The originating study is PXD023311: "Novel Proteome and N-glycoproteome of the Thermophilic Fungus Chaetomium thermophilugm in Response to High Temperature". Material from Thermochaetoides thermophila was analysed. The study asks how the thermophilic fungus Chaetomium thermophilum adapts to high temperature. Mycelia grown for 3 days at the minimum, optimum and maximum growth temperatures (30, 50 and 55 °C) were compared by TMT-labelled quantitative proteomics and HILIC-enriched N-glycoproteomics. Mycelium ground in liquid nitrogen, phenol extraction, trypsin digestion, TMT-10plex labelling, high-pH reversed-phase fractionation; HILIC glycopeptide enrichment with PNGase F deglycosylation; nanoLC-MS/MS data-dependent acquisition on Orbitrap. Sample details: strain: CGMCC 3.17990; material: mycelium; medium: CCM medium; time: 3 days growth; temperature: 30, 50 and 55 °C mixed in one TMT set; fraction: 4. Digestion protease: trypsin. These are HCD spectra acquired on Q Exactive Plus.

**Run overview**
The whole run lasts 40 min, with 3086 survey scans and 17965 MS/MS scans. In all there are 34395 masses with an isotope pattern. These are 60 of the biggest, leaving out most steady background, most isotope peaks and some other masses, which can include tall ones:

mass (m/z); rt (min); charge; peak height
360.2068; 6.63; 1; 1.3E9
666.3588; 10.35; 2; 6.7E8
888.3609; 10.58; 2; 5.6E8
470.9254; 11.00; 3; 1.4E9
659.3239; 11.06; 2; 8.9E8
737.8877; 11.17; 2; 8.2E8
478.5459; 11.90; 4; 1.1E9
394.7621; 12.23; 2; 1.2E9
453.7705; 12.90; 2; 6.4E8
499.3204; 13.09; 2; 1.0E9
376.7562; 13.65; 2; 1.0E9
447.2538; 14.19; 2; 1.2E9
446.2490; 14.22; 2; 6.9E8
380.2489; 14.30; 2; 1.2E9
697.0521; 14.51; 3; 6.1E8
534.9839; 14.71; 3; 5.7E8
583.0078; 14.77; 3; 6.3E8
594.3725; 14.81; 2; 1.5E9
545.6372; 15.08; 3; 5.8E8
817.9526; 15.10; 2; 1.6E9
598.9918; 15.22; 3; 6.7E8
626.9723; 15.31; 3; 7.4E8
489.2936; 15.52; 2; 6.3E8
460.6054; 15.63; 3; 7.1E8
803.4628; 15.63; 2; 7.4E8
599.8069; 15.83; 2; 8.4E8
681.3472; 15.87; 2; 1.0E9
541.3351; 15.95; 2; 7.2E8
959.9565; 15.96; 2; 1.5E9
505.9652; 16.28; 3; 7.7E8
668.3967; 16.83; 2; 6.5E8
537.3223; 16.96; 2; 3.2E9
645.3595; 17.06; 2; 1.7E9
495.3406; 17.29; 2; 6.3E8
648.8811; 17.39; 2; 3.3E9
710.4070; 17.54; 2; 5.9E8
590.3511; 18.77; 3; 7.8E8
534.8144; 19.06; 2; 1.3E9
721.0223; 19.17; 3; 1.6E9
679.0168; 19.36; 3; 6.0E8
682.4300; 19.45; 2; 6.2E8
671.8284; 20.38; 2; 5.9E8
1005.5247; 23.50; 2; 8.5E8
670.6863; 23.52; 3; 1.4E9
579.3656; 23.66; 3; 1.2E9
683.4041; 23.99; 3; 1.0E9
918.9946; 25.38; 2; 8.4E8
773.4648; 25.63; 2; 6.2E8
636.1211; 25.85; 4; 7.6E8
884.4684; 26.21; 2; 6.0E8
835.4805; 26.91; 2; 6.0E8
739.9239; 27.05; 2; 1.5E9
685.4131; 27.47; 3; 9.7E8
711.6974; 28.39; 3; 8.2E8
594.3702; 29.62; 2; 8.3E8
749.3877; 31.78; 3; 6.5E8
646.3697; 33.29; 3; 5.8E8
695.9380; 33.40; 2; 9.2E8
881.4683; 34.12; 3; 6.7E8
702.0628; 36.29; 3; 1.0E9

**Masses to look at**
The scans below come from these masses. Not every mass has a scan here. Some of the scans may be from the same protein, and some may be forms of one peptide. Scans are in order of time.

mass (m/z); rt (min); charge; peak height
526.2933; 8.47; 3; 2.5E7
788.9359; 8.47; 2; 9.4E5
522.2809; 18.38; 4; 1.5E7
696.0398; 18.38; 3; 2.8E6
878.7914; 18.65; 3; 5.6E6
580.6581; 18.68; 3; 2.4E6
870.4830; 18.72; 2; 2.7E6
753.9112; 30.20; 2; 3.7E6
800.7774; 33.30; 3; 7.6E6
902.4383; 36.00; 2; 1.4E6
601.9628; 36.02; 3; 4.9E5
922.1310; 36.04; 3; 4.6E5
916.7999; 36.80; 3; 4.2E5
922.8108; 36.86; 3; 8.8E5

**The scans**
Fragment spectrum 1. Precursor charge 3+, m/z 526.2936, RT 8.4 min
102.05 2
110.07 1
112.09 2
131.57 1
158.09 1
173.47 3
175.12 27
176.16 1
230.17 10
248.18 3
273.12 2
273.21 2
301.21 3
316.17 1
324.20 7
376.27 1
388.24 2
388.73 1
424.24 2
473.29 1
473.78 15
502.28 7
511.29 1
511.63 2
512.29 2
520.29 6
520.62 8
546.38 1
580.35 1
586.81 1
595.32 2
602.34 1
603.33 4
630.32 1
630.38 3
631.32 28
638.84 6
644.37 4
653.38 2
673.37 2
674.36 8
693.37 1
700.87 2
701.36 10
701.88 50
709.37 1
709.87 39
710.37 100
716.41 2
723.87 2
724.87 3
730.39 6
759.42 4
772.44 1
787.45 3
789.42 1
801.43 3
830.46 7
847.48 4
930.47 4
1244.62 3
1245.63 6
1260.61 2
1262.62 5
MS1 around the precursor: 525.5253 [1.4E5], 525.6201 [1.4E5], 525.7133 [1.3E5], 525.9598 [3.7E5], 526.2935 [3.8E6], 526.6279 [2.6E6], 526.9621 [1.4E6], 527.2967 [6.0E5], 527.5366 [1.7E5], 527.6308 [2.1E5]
Peak identities: y1+ (175.12), y3++ (324.20), y4++ (388.73), y5+ (847.48), y5++ (424.24), y6++ (473.78), y8++ (595.32), y9++ (638.84), b1+ (301.21), b2+ (388.24), b3+ (502.28), b4+ (631.32), b5+ (730.39), b6+ (801.43), b7+ (930.47), b8++ (644.37), b9++ (701.88), y1-NH3+ (158.09), y2-NH3+ (273.12), y3-NH3+ (630.38), y4-NH3+ (759.42), y5-NH3+ (830.46), y8-NH3++ (586.81), y9-NH3++ (630.32), b9-NH3++ (693.37), a1+ (273.21), a4+ (603.33), p-H2O+++ (520.29), p-NH3+++ (520.62), internal EK[TMT6plex]D (602.34), internal AEK[TMT6plex]D (673.37), Imm-E (102.05), Imm-R-NH3 (112.09), tag ion (230.17)
Likeliest peptide: [TMT6plex]-ASNEVAEK[TMT6plex]DR
Chance of being right: 99%
Protein: Glutathione S-transferase-like protein (CTHT_0066360, G0SGH6, Chaetomium thermophilum)

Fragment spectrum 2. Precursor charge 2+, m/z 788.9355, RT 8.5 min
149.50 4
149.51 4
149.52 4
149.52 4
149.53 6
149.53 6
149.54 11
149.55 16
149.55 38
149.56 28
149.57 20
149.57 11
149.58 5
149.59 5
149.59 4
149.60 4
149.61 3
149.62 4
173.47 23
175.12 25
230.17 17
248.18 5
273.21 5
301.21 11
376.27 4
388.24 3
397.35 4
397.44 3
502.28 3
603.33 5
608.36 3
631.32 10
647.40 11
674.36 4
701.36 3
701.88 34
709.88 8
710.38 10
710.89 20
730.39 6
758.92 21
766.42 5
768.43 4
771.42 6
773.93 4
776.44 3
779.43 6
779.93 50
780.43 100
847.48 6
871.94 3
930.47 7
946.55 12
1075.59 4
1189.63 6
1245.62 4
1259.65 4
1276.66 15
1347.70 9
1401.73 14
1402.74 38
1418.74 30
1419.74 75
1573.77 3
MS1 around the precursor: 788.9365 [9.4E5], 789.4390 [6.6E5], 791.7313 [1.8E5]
The same neutral mass as scan 1, at another charge and at about the same time. Shared peaks include that scan's b2+, b3+, b4+, b5+, b7+, b9++, y1+ and y5+.
Peak identities: y1+ (175.12), y3+ (647.40), y4+ (776.44), y5+ (847.48), y6+ (946.55), y7+ (1075.59), y8+ (1189.63), y9+ (1276.66), b1+ (301.21), b2+ (388.24), b3+ (502.28), b4+ (631.32), b5+ (730.39), b7+ (930.47), b9+ (1402.74), b9++ (701.88), y9-NH3+ (1259.65), a1+ (273.21), a4+ (603.33), p-H2O++ (779.93), p-NH3++ (780.43), tag ion (230.17)
Likeliest peptide: [TMT6plex]-ASNEVAEK[TMT6plex]DR
Chance of being right: 99%
Protein: Glutathione S-transferase-like protein (CTHT_0066360, G0SGH6, Chaetomium thermophilum)

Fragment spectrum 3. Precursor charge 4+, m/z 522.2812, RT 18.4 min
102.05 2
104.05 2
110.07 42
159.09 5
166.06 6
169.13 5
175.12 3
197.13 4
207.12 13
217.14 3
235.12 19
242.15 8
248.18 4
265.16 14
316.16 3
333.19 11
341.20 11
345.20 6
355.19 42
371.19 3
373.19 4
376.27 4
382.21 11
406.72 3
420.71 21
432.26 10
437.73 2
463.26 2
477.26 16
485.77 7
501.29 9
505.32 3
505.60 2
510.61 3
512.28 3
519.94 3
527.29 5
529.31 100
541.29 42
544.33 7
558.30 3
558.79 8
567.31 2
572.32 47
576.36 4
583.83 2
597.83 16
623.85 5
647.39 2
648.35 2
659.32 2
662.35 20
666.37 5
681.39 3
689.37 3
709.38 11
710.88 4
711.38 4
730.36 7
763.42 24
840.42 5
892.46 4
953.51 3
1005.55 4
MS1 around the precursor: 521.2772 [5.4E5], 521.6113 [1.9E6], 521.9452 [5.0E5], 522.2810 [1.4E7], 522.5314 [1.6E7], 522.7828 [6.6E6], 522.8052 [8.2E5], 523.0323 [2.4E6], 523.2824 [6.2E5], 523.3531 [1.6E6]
Peak identities: y1+ (175.12), y3+ (333.19), y4+ (432.26), y5+ (529.31), y5++ (265.16), y6+ (666.37), y7+ (763.42), y7++ (382.21), y8+ (892.46), y9+ (1005.55), y10++ (567.31), y11++ (623.85), y12++ (689.37), y13+++ (505.60), b1+ (345.20), b3+ (501.29), b4+ (572.32), b5+ (709.38), b5++ (355.19), b6+ (840.42), b6++ (420.71), b7+ (953.51), b7++ (477.26), b8++ (541.29), b9++ (597.83), b10++ (662.35), b11++ (710.88), b12+++ (519.94), y3-NH3+ (316.16), y5-NH3+ (512.28), y8-H2O++ (437.73), y10-H2O++ (558.30), y10-NH3++ (558.79), a4+ (544.33), a5+ (681.39), internal PV-CO (169.13), internal PV (197.13), internal PH-CO (207.12), internal PH (235.12), internal LQ (242.15), internal QLE (371.19), internal MLQ (373.19), Imm-E (102.05), Imm-M (104.05), Imm-H (110.07), b11++ isotope (711.38)
Likeliest peptide: [TMT6plex]-DVGAHMLQLEPHPVTGR
Chance of being right: 99%
Protein: 2-deoxy-D-gluconate 3-dehydrogenase-like protein (CTHT_0011470, G0S0W4, Chaetomium thermophilum)

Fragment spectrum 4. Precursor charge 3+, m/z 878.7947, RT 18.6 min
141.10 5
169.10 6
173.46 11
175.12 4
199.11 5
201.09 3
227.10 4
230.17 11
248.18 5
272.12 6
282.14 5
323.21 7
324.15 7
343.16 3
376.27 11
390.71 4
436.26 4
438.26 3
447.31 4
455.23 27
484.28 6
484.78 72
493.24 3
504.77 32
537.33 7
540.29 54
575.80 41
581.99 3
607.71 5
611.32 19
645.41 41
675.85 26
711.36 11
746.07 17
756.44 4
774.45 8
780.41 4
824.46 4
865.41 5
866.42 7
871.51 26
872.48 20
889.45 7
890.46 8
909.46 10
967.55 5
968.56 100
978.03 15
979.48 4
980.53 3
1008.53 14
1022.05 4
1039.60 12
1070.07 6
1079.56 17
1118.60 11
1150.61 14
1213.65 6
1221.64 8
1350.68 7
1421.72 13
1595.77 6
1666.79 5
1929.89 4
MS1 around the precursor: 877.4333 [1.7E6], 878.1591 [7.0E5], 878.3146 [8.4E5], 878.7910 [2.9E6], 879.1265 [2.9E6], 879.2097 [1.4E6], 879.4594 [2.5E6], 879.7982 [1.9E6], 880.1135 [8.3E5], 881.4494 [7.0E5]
Peak identities: y1+ (175.12), y9+ (979.48), y14++ (872.48), y16++ (978.03), y18++ (1070.07), y19++ (1118.60), b2+ (201.09), tag ion (230.17)
Likeliest peptide: [Acetyl]-ASPTPPSPNPPVNK[TMT6plex]PGAYDTSLR
Chance of being right: 70%
Runners-up: something unlisted (prob. 30%)
Protein: histone acetyltransferase (CTHT_0050310, G0SCV1, Chaetomium thermophilum), if the peptide is right

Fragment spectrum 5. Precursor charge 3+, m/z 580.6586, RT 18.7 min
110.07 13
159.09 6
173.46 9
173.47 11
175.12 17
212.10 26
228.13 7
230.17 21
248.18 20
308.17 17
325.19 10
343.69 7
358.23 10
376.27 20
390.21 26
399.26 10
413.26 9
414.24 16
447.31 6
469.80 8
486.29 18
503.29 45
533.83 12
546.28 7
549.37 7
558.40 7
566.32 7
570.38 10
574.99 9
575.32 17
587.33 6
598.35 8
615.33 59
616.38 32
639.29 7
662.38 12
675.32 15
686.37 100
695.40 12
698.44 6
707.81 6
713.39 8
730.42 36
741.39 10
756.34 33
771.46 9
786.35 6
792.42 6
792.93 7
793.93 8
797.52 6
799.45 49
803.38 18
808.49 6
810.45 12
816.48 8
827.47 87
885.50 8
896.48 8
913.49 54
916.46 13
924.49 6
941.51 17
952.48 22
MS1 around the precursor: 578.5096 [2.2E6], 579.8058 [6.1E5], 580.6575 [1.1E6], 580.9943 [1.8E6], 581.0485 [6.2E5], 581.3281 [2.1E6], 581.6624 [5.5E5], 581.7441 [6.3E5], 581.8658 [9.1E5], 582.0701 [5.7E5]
Peak identities: y1+ (175.12), y3+ (390.21), y4+ (503.29), y5+ (616.38), y6+ (730.42), y7+ (827.47), y7++ (414.24), y8+ (941.51), b1+ (358.23), b2+ (486.29), b3+ (615.33), b4+ (686.37), b5+ (799.45), b6+ (913.49), y6-NH3+ (713.39), y7-NH3+ (810.45), y8-NH3+ (924.49), a3+ (587.33), a5+ (771.46), a6+ (885.50), internal NP (212.10), internal LN (228.13), internal LNP (325.19), tag ion (230.17)
Likeliest peptide: [TMT6plex]-QQEALNPNIITNR
Chance of being right: 99%
Protein: Circumsporozoite protein (CTHT_0017850, G0S2N3, Chaetomium thermophilum)

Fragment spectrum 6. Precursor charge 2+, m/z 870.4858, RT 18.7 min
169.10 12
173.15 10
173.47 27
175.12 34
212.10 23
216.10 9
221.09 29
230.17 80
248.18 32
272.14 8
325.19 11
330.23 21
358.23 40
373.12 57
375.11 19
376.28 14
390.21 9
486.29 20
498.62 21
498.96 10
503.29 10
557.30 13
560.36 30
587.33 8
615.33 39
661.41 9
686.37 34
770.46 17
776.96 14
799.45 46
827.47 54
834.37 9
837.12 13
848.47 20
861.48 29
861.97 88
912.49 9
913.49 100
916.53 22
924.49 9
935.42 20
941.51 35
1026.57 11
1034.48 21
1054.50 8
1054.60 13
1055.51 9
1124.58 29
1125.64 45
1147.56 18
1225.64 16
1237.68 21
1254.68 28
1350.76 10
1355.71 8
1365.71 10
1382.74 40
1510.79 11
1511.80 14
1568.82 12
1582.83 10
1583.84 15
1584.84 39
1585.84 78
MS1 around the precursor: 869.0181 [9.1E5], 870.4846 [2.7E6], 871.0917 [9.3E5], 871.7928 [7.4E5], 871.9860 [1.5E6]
Same neutral mass as scan 5, at another charge and at about the same time. Shared peaks include scan 5's b4+, b5+, b6+, y1+, y3+, y4+, y7+ and y8+.
Peak identities: y1+ (175.12), y3+ (390.21), y4+ (503.29), y7+ (827.47), y8+ (941.51), y9+ (1054.60), y10+ (1125.64), y11+ (1254.68), y12+ (1382.74), b1+ (358.23), b2+ (486.29), b3+ (615.33), b4+ (686.37), b5+ (799.45), b6+ (913.49), b8+ (1124.58), b9+ (1237.68), b10+ (1350.76), y2-NH3+ (272.14), y8-NH3+ (924.49), y12-NH3+ (1365.71), a1+ (330.23), a3+ (587.33), p-H2O++ (861.48), p-NH3++ (861.97), internal NP (212.10), internal TN (216.10), internal LNP (325.19), tag ion (230.17)
Likeliest peptide: [TMT6plex]-QQEALNPNIITNR
Chance of being right: 99%
Protein: Circumsporozoite protein (CTHT_0017850, G0S2N3, Chaetomium thermophilum)

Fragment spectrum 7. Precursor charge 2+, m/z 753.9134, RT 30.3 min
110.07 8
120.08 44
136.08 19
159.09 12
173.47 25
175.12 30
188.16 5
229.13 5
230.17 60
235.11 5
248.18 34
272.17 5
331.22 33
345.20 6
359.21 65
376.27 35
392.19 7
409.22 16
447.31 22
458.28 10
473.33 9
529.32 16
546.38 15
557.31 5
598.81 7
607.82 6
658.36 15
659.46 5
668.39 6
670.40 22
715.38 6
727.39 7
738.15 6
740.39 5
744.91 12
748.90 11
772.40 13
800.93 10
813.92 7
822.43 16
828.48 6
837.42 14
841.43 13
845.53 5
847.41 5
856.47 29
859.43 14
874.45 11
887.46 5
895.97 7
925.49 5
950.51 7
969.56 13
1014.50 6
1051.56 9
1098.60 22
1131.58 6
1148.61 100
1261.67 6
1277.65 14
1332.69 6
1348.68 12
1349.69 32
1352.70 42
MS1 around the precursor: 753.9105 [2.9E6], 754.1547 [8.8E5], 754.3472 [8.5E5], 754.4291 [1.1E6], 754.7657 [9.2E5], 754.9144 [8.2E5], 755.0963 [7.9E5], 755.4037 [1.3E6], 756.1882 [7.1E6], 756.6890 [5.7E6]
Peak identities: y1+ (175.12), y3+ (409.22), y6+ (837.42), y7+ (950.51), y8+ (1051.56), y9+ (1148.61), b1+ (359.21), b3+ (557.31), b4+ (670.40), b5+ (856.47), b6+ (969.56), b7+ (1098.60), b8+ (1261.67), b9+ (1332.69), y2-NH3+ (229.13), y3-NH3+ (392.19), y9-NH3+ (1131.58), a1+ (331.22), a3+ (529.32), a5+ (828.48), p-H2O++ (744.91), internal YA (235.11), internal PTLWLE (740.39), Imm-Y (136.08), Imm-W (159.09), tag ion (230.17)
Likeliest peptide: [TMT6plex]-EPTLWLEYAR
Chance of being right: 99%
Protein: U3 snoRNP protein (CTHT_0020090, G0S387, Chaetomium thermophilum)

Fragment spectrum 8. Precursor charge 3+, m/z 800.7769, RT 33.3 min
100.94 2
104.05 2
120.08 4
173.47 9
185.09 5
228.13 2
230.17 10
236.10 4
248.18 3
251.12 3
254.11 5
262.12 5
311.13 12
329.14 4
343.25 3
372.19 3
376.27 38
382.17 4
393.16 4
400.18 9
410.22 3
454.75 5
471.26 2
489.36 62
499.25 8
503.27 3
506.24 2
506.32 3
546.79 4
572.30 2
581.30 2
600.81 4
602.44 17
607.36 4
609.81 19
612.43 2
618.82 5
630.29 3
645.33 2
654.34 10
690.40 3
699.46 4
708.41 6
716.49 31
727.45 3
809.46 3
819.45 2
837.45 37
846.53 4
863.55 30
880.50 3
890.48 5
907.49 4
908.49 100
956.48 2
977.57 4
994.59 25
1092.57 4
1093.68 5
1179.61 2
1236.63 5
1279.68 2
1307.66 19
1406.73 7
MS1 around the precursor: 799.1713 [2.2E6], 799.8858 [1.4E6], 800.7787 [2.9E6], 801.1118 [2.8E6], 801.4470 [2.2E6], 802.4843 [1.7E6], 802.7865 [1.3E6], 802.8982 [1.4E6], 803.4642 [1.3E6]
Peak identities: y1+ (376.27), y2+ (489.36), y3+ (602.44), y4+ (716.49), y5+ (863.55), y6+ (994.59), b1+ (343.25), b2+ (506.32), b3+ (607.36), b4+ (708.41), b5+ (837.45), b6+ (908.49), b8+ (1092.57), b9+ (1179.61), b10+ (1236.63), b11+ (1307.66), b12+ (1406.73), y4-NH3+ (699.46), y5-NH3+ (846.53), y6-NH3+ (977.57), b4-H2O+ (690.40), b5-H2O+ (819.45), b6-H2O+ (890.48), a5+ (809.46), a6+ (880.50), a11+ (1279.68), internal PS (185.09), internal NI (228.13), internal FN (262.12), internal PSSG (329.14), internal MFN (393.16), internal PSSGA (400.18), internal PSSGAV (499.25), internal MFNI (506.24), Imm-M (104.05), Imm-F (120.08), tag ion (230.17)
Likeliest peptide: [TMT6plex]-LYTTEAPSSGAVMFNILK[TMT6plex]
Chance of being right: 99%
Protein: Gamma-glutamyltranspeptidase-like protein (CTHT_0004630, G0RXX5, Chaetomium thermophilum)

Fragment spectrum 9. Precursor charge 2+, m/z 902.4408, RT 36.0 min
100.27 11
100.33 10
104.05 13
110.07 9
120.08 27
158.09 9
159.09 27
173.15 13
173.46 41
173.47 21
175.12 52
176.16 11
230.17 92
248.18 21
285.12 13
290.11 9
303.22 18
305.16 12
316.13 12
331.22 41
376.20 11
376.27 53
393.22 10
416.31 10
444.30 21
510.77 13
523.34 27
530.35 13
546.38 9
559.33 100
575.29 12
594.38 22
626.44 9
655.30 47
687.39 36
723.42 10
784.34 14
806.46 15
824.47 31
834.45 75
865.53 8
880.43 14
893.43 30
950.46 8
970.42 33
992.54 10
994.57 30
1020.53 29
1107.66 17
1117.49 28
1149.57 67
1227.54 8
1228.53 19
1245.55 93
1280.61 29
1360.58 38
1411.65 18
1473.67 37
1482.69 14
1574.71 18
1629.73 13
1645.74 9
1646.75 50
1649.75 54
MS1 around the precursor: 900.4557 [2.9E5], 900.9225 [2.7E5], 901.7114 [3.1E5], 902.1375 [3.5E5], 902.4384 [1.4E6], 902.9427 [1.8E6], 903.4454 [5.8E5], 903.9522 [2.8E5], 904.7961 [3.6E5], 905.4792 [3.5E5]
Peak identities: y1+ (175.12), y3+ (393.22), y5+ (655.30), y6+ (784.34), y7+ (970.42), y8+ (1117.49), y9+ (1245.55), y10+ (1360.58), y11+ (1473.67), b1+ (331.22), b2+ (444.30), b3+ (559.33), b4+ (687.39), b5+ (834.45), b6+ (1020.53), b7+ (1149.57), b8+ (1280.61), b9+ (1411.65), b10+ (1482.69), y1-NH3+ (158.09), y2-NH3+ (305.16), y3-NH3+ (376.20), y9-H2O+ (1227.54), y9-NH3+ (1228.53), a1+ (303.22), a2+ (416.31), a5+ (806.46), a6+ (992.54), p-H2O++ (893.43), internal WE (316.13), Imm-M (104.05), Imm-F (120.08), Imm-W (159.09), tag ion (230.17)
Likeliest peptide: [TMT6plex]-TLDQFWEMMAFR
Chance of being right: 99%
Protein: histone acetyltransferase (CTHT_0050310, G0SCV1, Chaetomium thermophilum)

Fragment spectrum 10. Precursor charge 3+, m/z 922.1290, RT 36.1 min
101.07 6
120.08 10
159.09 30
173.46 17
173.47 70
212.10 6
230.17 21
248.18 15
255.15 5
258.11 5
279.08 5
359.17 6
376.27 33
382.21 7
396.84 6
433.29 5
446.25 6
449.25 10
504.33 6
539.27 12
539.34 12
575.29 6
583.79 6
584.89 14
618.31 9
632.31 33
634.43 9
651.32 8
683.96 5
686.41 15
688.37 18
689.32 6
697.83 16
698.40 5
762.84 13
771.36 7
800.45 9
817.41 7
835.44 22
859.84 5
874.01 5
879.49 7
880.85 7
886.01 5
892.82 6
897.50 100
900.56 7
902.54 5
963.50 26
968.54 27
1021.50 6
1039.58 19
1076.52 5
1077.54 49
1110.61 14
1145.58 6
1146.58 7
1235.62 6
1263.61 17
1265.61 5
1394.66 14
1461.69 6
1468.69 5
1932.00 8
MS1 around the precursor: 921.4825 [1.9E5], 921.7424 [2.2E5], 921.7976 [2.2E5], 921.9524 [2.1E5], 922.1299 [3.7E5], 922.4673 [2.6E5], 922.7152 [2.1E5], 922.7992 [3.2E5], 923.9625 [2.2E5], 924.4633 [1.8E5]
Peak identities: y1+ (376.27), y2+ (539.34), y3+ (686.41), y4+ (800.45), y5+ (897.50), y5++ (449.25), y6+ (968.54), y7+ (1039.58), y8+ (1110.61), b2+ (446.25), b3+ (575.29), b4+ (688.37), b5+ (835.44), b6+ (963.50), b7+ (1077.54), b8+ (1263.61), b9+ (1394.66), a8+ (1235.62), internal PN (212.10), internal MM[Oxidation] (279.08), internal PNF (359.17), Imm-Q (101.07), Imm-F (120.08), Imm-W (159.09), tag ion (230.17)
Likeliest peptide: [TMT6plex]-TDELFQNWMM[Oxidation]LAAAPNFYK[TMT6plex]
Chance of being right: 99%
Protein: Phospholipid-transporting ATPase accessory subunit CDC50 (CDC50, G0SDN0, Chaetomium thermophilum)

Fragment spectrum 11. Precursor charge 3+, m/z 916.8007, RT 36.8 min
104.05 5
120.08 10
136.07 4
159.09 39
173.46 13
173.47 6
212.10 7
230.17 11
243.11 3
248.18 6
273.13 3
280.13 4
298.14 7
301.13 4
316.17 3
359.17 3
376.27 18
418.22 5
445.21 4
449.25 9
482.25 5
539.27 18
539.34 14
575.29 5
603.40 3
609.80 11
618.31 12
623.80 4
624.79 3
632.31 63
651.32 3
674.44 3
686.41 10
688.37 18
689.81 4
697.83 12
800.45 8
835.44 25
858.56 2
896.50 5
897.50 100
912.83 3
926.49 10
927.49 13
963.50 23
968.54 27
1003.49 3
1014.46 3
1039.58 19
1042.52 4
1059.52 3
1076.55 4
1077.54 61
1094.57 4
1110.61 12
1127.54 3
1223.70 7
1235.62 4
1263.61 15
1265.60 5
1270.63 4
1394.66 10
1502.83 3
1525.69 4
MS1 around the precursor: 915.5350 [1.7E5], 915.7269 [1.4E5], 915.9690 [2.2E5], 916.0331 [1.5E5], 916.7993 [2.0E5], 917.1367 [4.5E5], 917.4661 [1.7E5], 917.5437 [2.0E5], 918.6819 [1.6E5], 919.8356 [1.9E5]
Against scan 10, this peptide measures about 15.98 Da lighter. Shared peaks include scan 10's y2+, y3+, y4+, y5+, y5++, y6+, y7+ and y8+.
Peak identities: y1+ (376.27), y2+ (539.34), y3+ (686.41), y4+ (800.45), y5+ (897.50), y5++ (449.25), y6+ (968.54), y7+ (1039.58), y8+ (1110.61), y9+ (1223.70), b3+ (575.29), b4+ (688.37), b5+ (835.44), b6+ (963.50), b7+ (1077.54), b8+ (1263.61), b9+ (1394.66), b10+ (1525.69), b7-H2O+ (1059.52), a8+ (1235.62), internal PN (212.10), internal QN (243.11), internal NW-CO (273.13), internal NW (301.13), internal MLA (316.17), internal PNF (359.17), Imm-M (104.05), Imm-F (120.08), Imm-Y (136.07), Imm-W (159.09), tag ion (230.17)
Likeliest peptide: [TMT6plex]-TDELFQNWMMLAAAPNFYK[TMT6plex]
Chance of being right: 99%
Protein: Phospholipid-transporting ATPase accessory subunit CDC50 (CDC50, G0SDN0, Chaetomium thermophilum)

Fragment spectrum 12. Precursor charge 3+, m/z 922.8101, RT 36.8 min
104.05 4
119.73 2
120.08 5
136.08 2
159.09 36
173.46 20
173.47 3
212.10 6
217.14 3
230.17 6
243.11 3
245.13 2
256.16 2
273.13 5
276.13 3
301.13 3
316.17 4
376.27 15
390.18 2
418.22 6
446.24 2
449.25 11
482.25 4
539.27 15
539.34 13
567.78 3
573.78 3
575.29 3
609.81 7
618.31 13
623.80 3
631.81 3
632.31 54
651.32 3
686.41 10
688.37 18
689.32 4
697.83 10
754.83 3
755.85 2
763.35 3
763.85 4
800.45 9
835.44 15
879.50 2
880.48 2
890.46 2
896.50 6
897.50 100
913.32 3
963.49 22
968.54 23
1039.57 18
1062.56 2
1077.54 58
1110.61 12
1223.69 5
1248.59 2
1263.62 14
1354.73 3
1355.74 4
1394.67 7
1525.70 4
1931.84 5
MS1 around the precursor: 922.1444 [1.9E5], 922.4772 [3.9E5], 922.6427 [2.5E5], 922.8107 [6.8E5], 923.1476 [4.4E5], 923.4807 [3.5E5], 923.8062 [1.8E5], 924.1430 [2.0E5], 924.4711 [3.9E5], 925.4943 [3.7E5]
Peak identities: y1+ (376.27), y2+ (539.34), y3+ (686.41), y4+ (800.45), y5+ (897.50), y5++ (449.25), y6+ (968.54), y7+ (1039.57), y8+ (1110.61), y9+ (1223.69), b2+ (446.24), b3+ (575.29), b4+ (688.37), b5+ (835.44), b6+ (963.49), b7+ (1077.54), b8+ (1263.62), b9+ (1394.67), y5-NH3+ (880.48), internal PN (212.10), internal QN (243.11), internal LAA (256.16), internal NW-CO (273.13), internal FQ (276.13), internal NW (301.13), internal FQN (390.18), Imm-M (104.05), Imm-F (120.08), Imm-Y (136.08), Imm-W (159.09), tag ion (230.17)
Likeliest peptide: [TMT6plex]-TDELFQNWMM[Oxidation]LAAAPNFYK[TMT6plex] via the M+2 peak
Chance of being right: 90%
Protein: Phospholipid-transporting ATPase accessory subunit CDC50 (CDC50, G0SDN0, Chaetomium thermophilum)

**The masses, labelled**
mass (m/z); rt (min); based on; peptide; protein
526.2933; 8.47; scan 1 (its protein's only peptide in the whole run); [TMT6plex]-ASNEVAEK[TMT6plex]DR; Glutathione S-transferase-like protein (G0SGH6) (rests on one peptide)
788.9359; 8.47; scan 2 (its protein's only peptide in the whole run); [TMT6plex]-ASNEVAEK[TMT6plex]DR; Glutathione S-transferase-like protein (G0SGH6) (rests on one peptide)
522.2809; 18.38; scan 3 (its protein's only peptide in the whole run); [TMT6plex]-DVGAHMLQLEPHPVTGR; 2-deoxy-D-gluconate 3-dehydrogenase-like protein (G0S0W4) (rests on one peptide)
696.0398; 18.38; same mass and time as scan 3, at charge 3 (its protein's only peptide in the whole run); [TMT6plex]-DVGAHMLQLEPHPVTGR; 2-deoxy-D-gluconate 3-dehydrogenase-like protein (G0S0W4) (rests on one peptide)
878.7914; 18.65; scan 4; [Acetyl]-ASPTPPSPNPPVNK[TMT6plex]PGAYDTSLR (uncertain); histone acetyltransferase (G0SCV1), if the peptide is right
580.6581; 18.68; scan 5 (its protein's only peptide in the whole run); [TMT6plex]-QQEALNPNIITNR; Circumsporozoite protein (G0S2N3) (rests on one peptide)
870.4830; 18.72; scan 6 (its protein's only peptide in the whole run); [TMT6plex]-QQEALNPNIITNR; Circumsporozoite protein (G0S2N3) (rests on one peptide)
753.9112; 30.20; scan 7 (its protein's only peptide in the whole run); [TMT6plex]-EPTLWLEYAR; U3 snoRNP protein (G0S387) (rests on one peptide)
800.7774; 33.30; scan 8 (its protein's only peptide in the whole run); [TMT6plex]-LYTTEAPSSGAVMFNILK[TMT6plex]; Gamma-glutamyltranspeptidase-like protein (G0RXX5) (rests on one peptide)
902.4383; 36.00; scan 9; [TMT6plex]-TLDQFWEMMAFR; histone acetyltransferase (G0SCV1)
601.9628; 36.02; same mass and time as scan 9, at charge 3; [TMT6plex]-TLDQFWEMMAFR; histone acetyltransferase (G0SCV1)
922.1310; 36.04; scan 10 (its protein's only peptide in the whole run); [TMT6plex]-TDELFQNWMM[Oxidation]LAAAPNFYK[TMT6plex]; CDC50 (rests on one peptide)
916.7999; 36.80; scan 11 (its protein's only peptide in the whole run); [TMT6plex]-TDELFQNWMMLAAAPNFYK[TMT6plex]; CDC50 (rests on one peptide)
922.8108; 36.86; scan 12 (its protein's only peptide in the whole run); [TMT6plex]-TDELFQNWMM[Oxidation]LAAAPNFYK[TMT6plex] via the M+2 peak; CDC50 (rests on one peptide)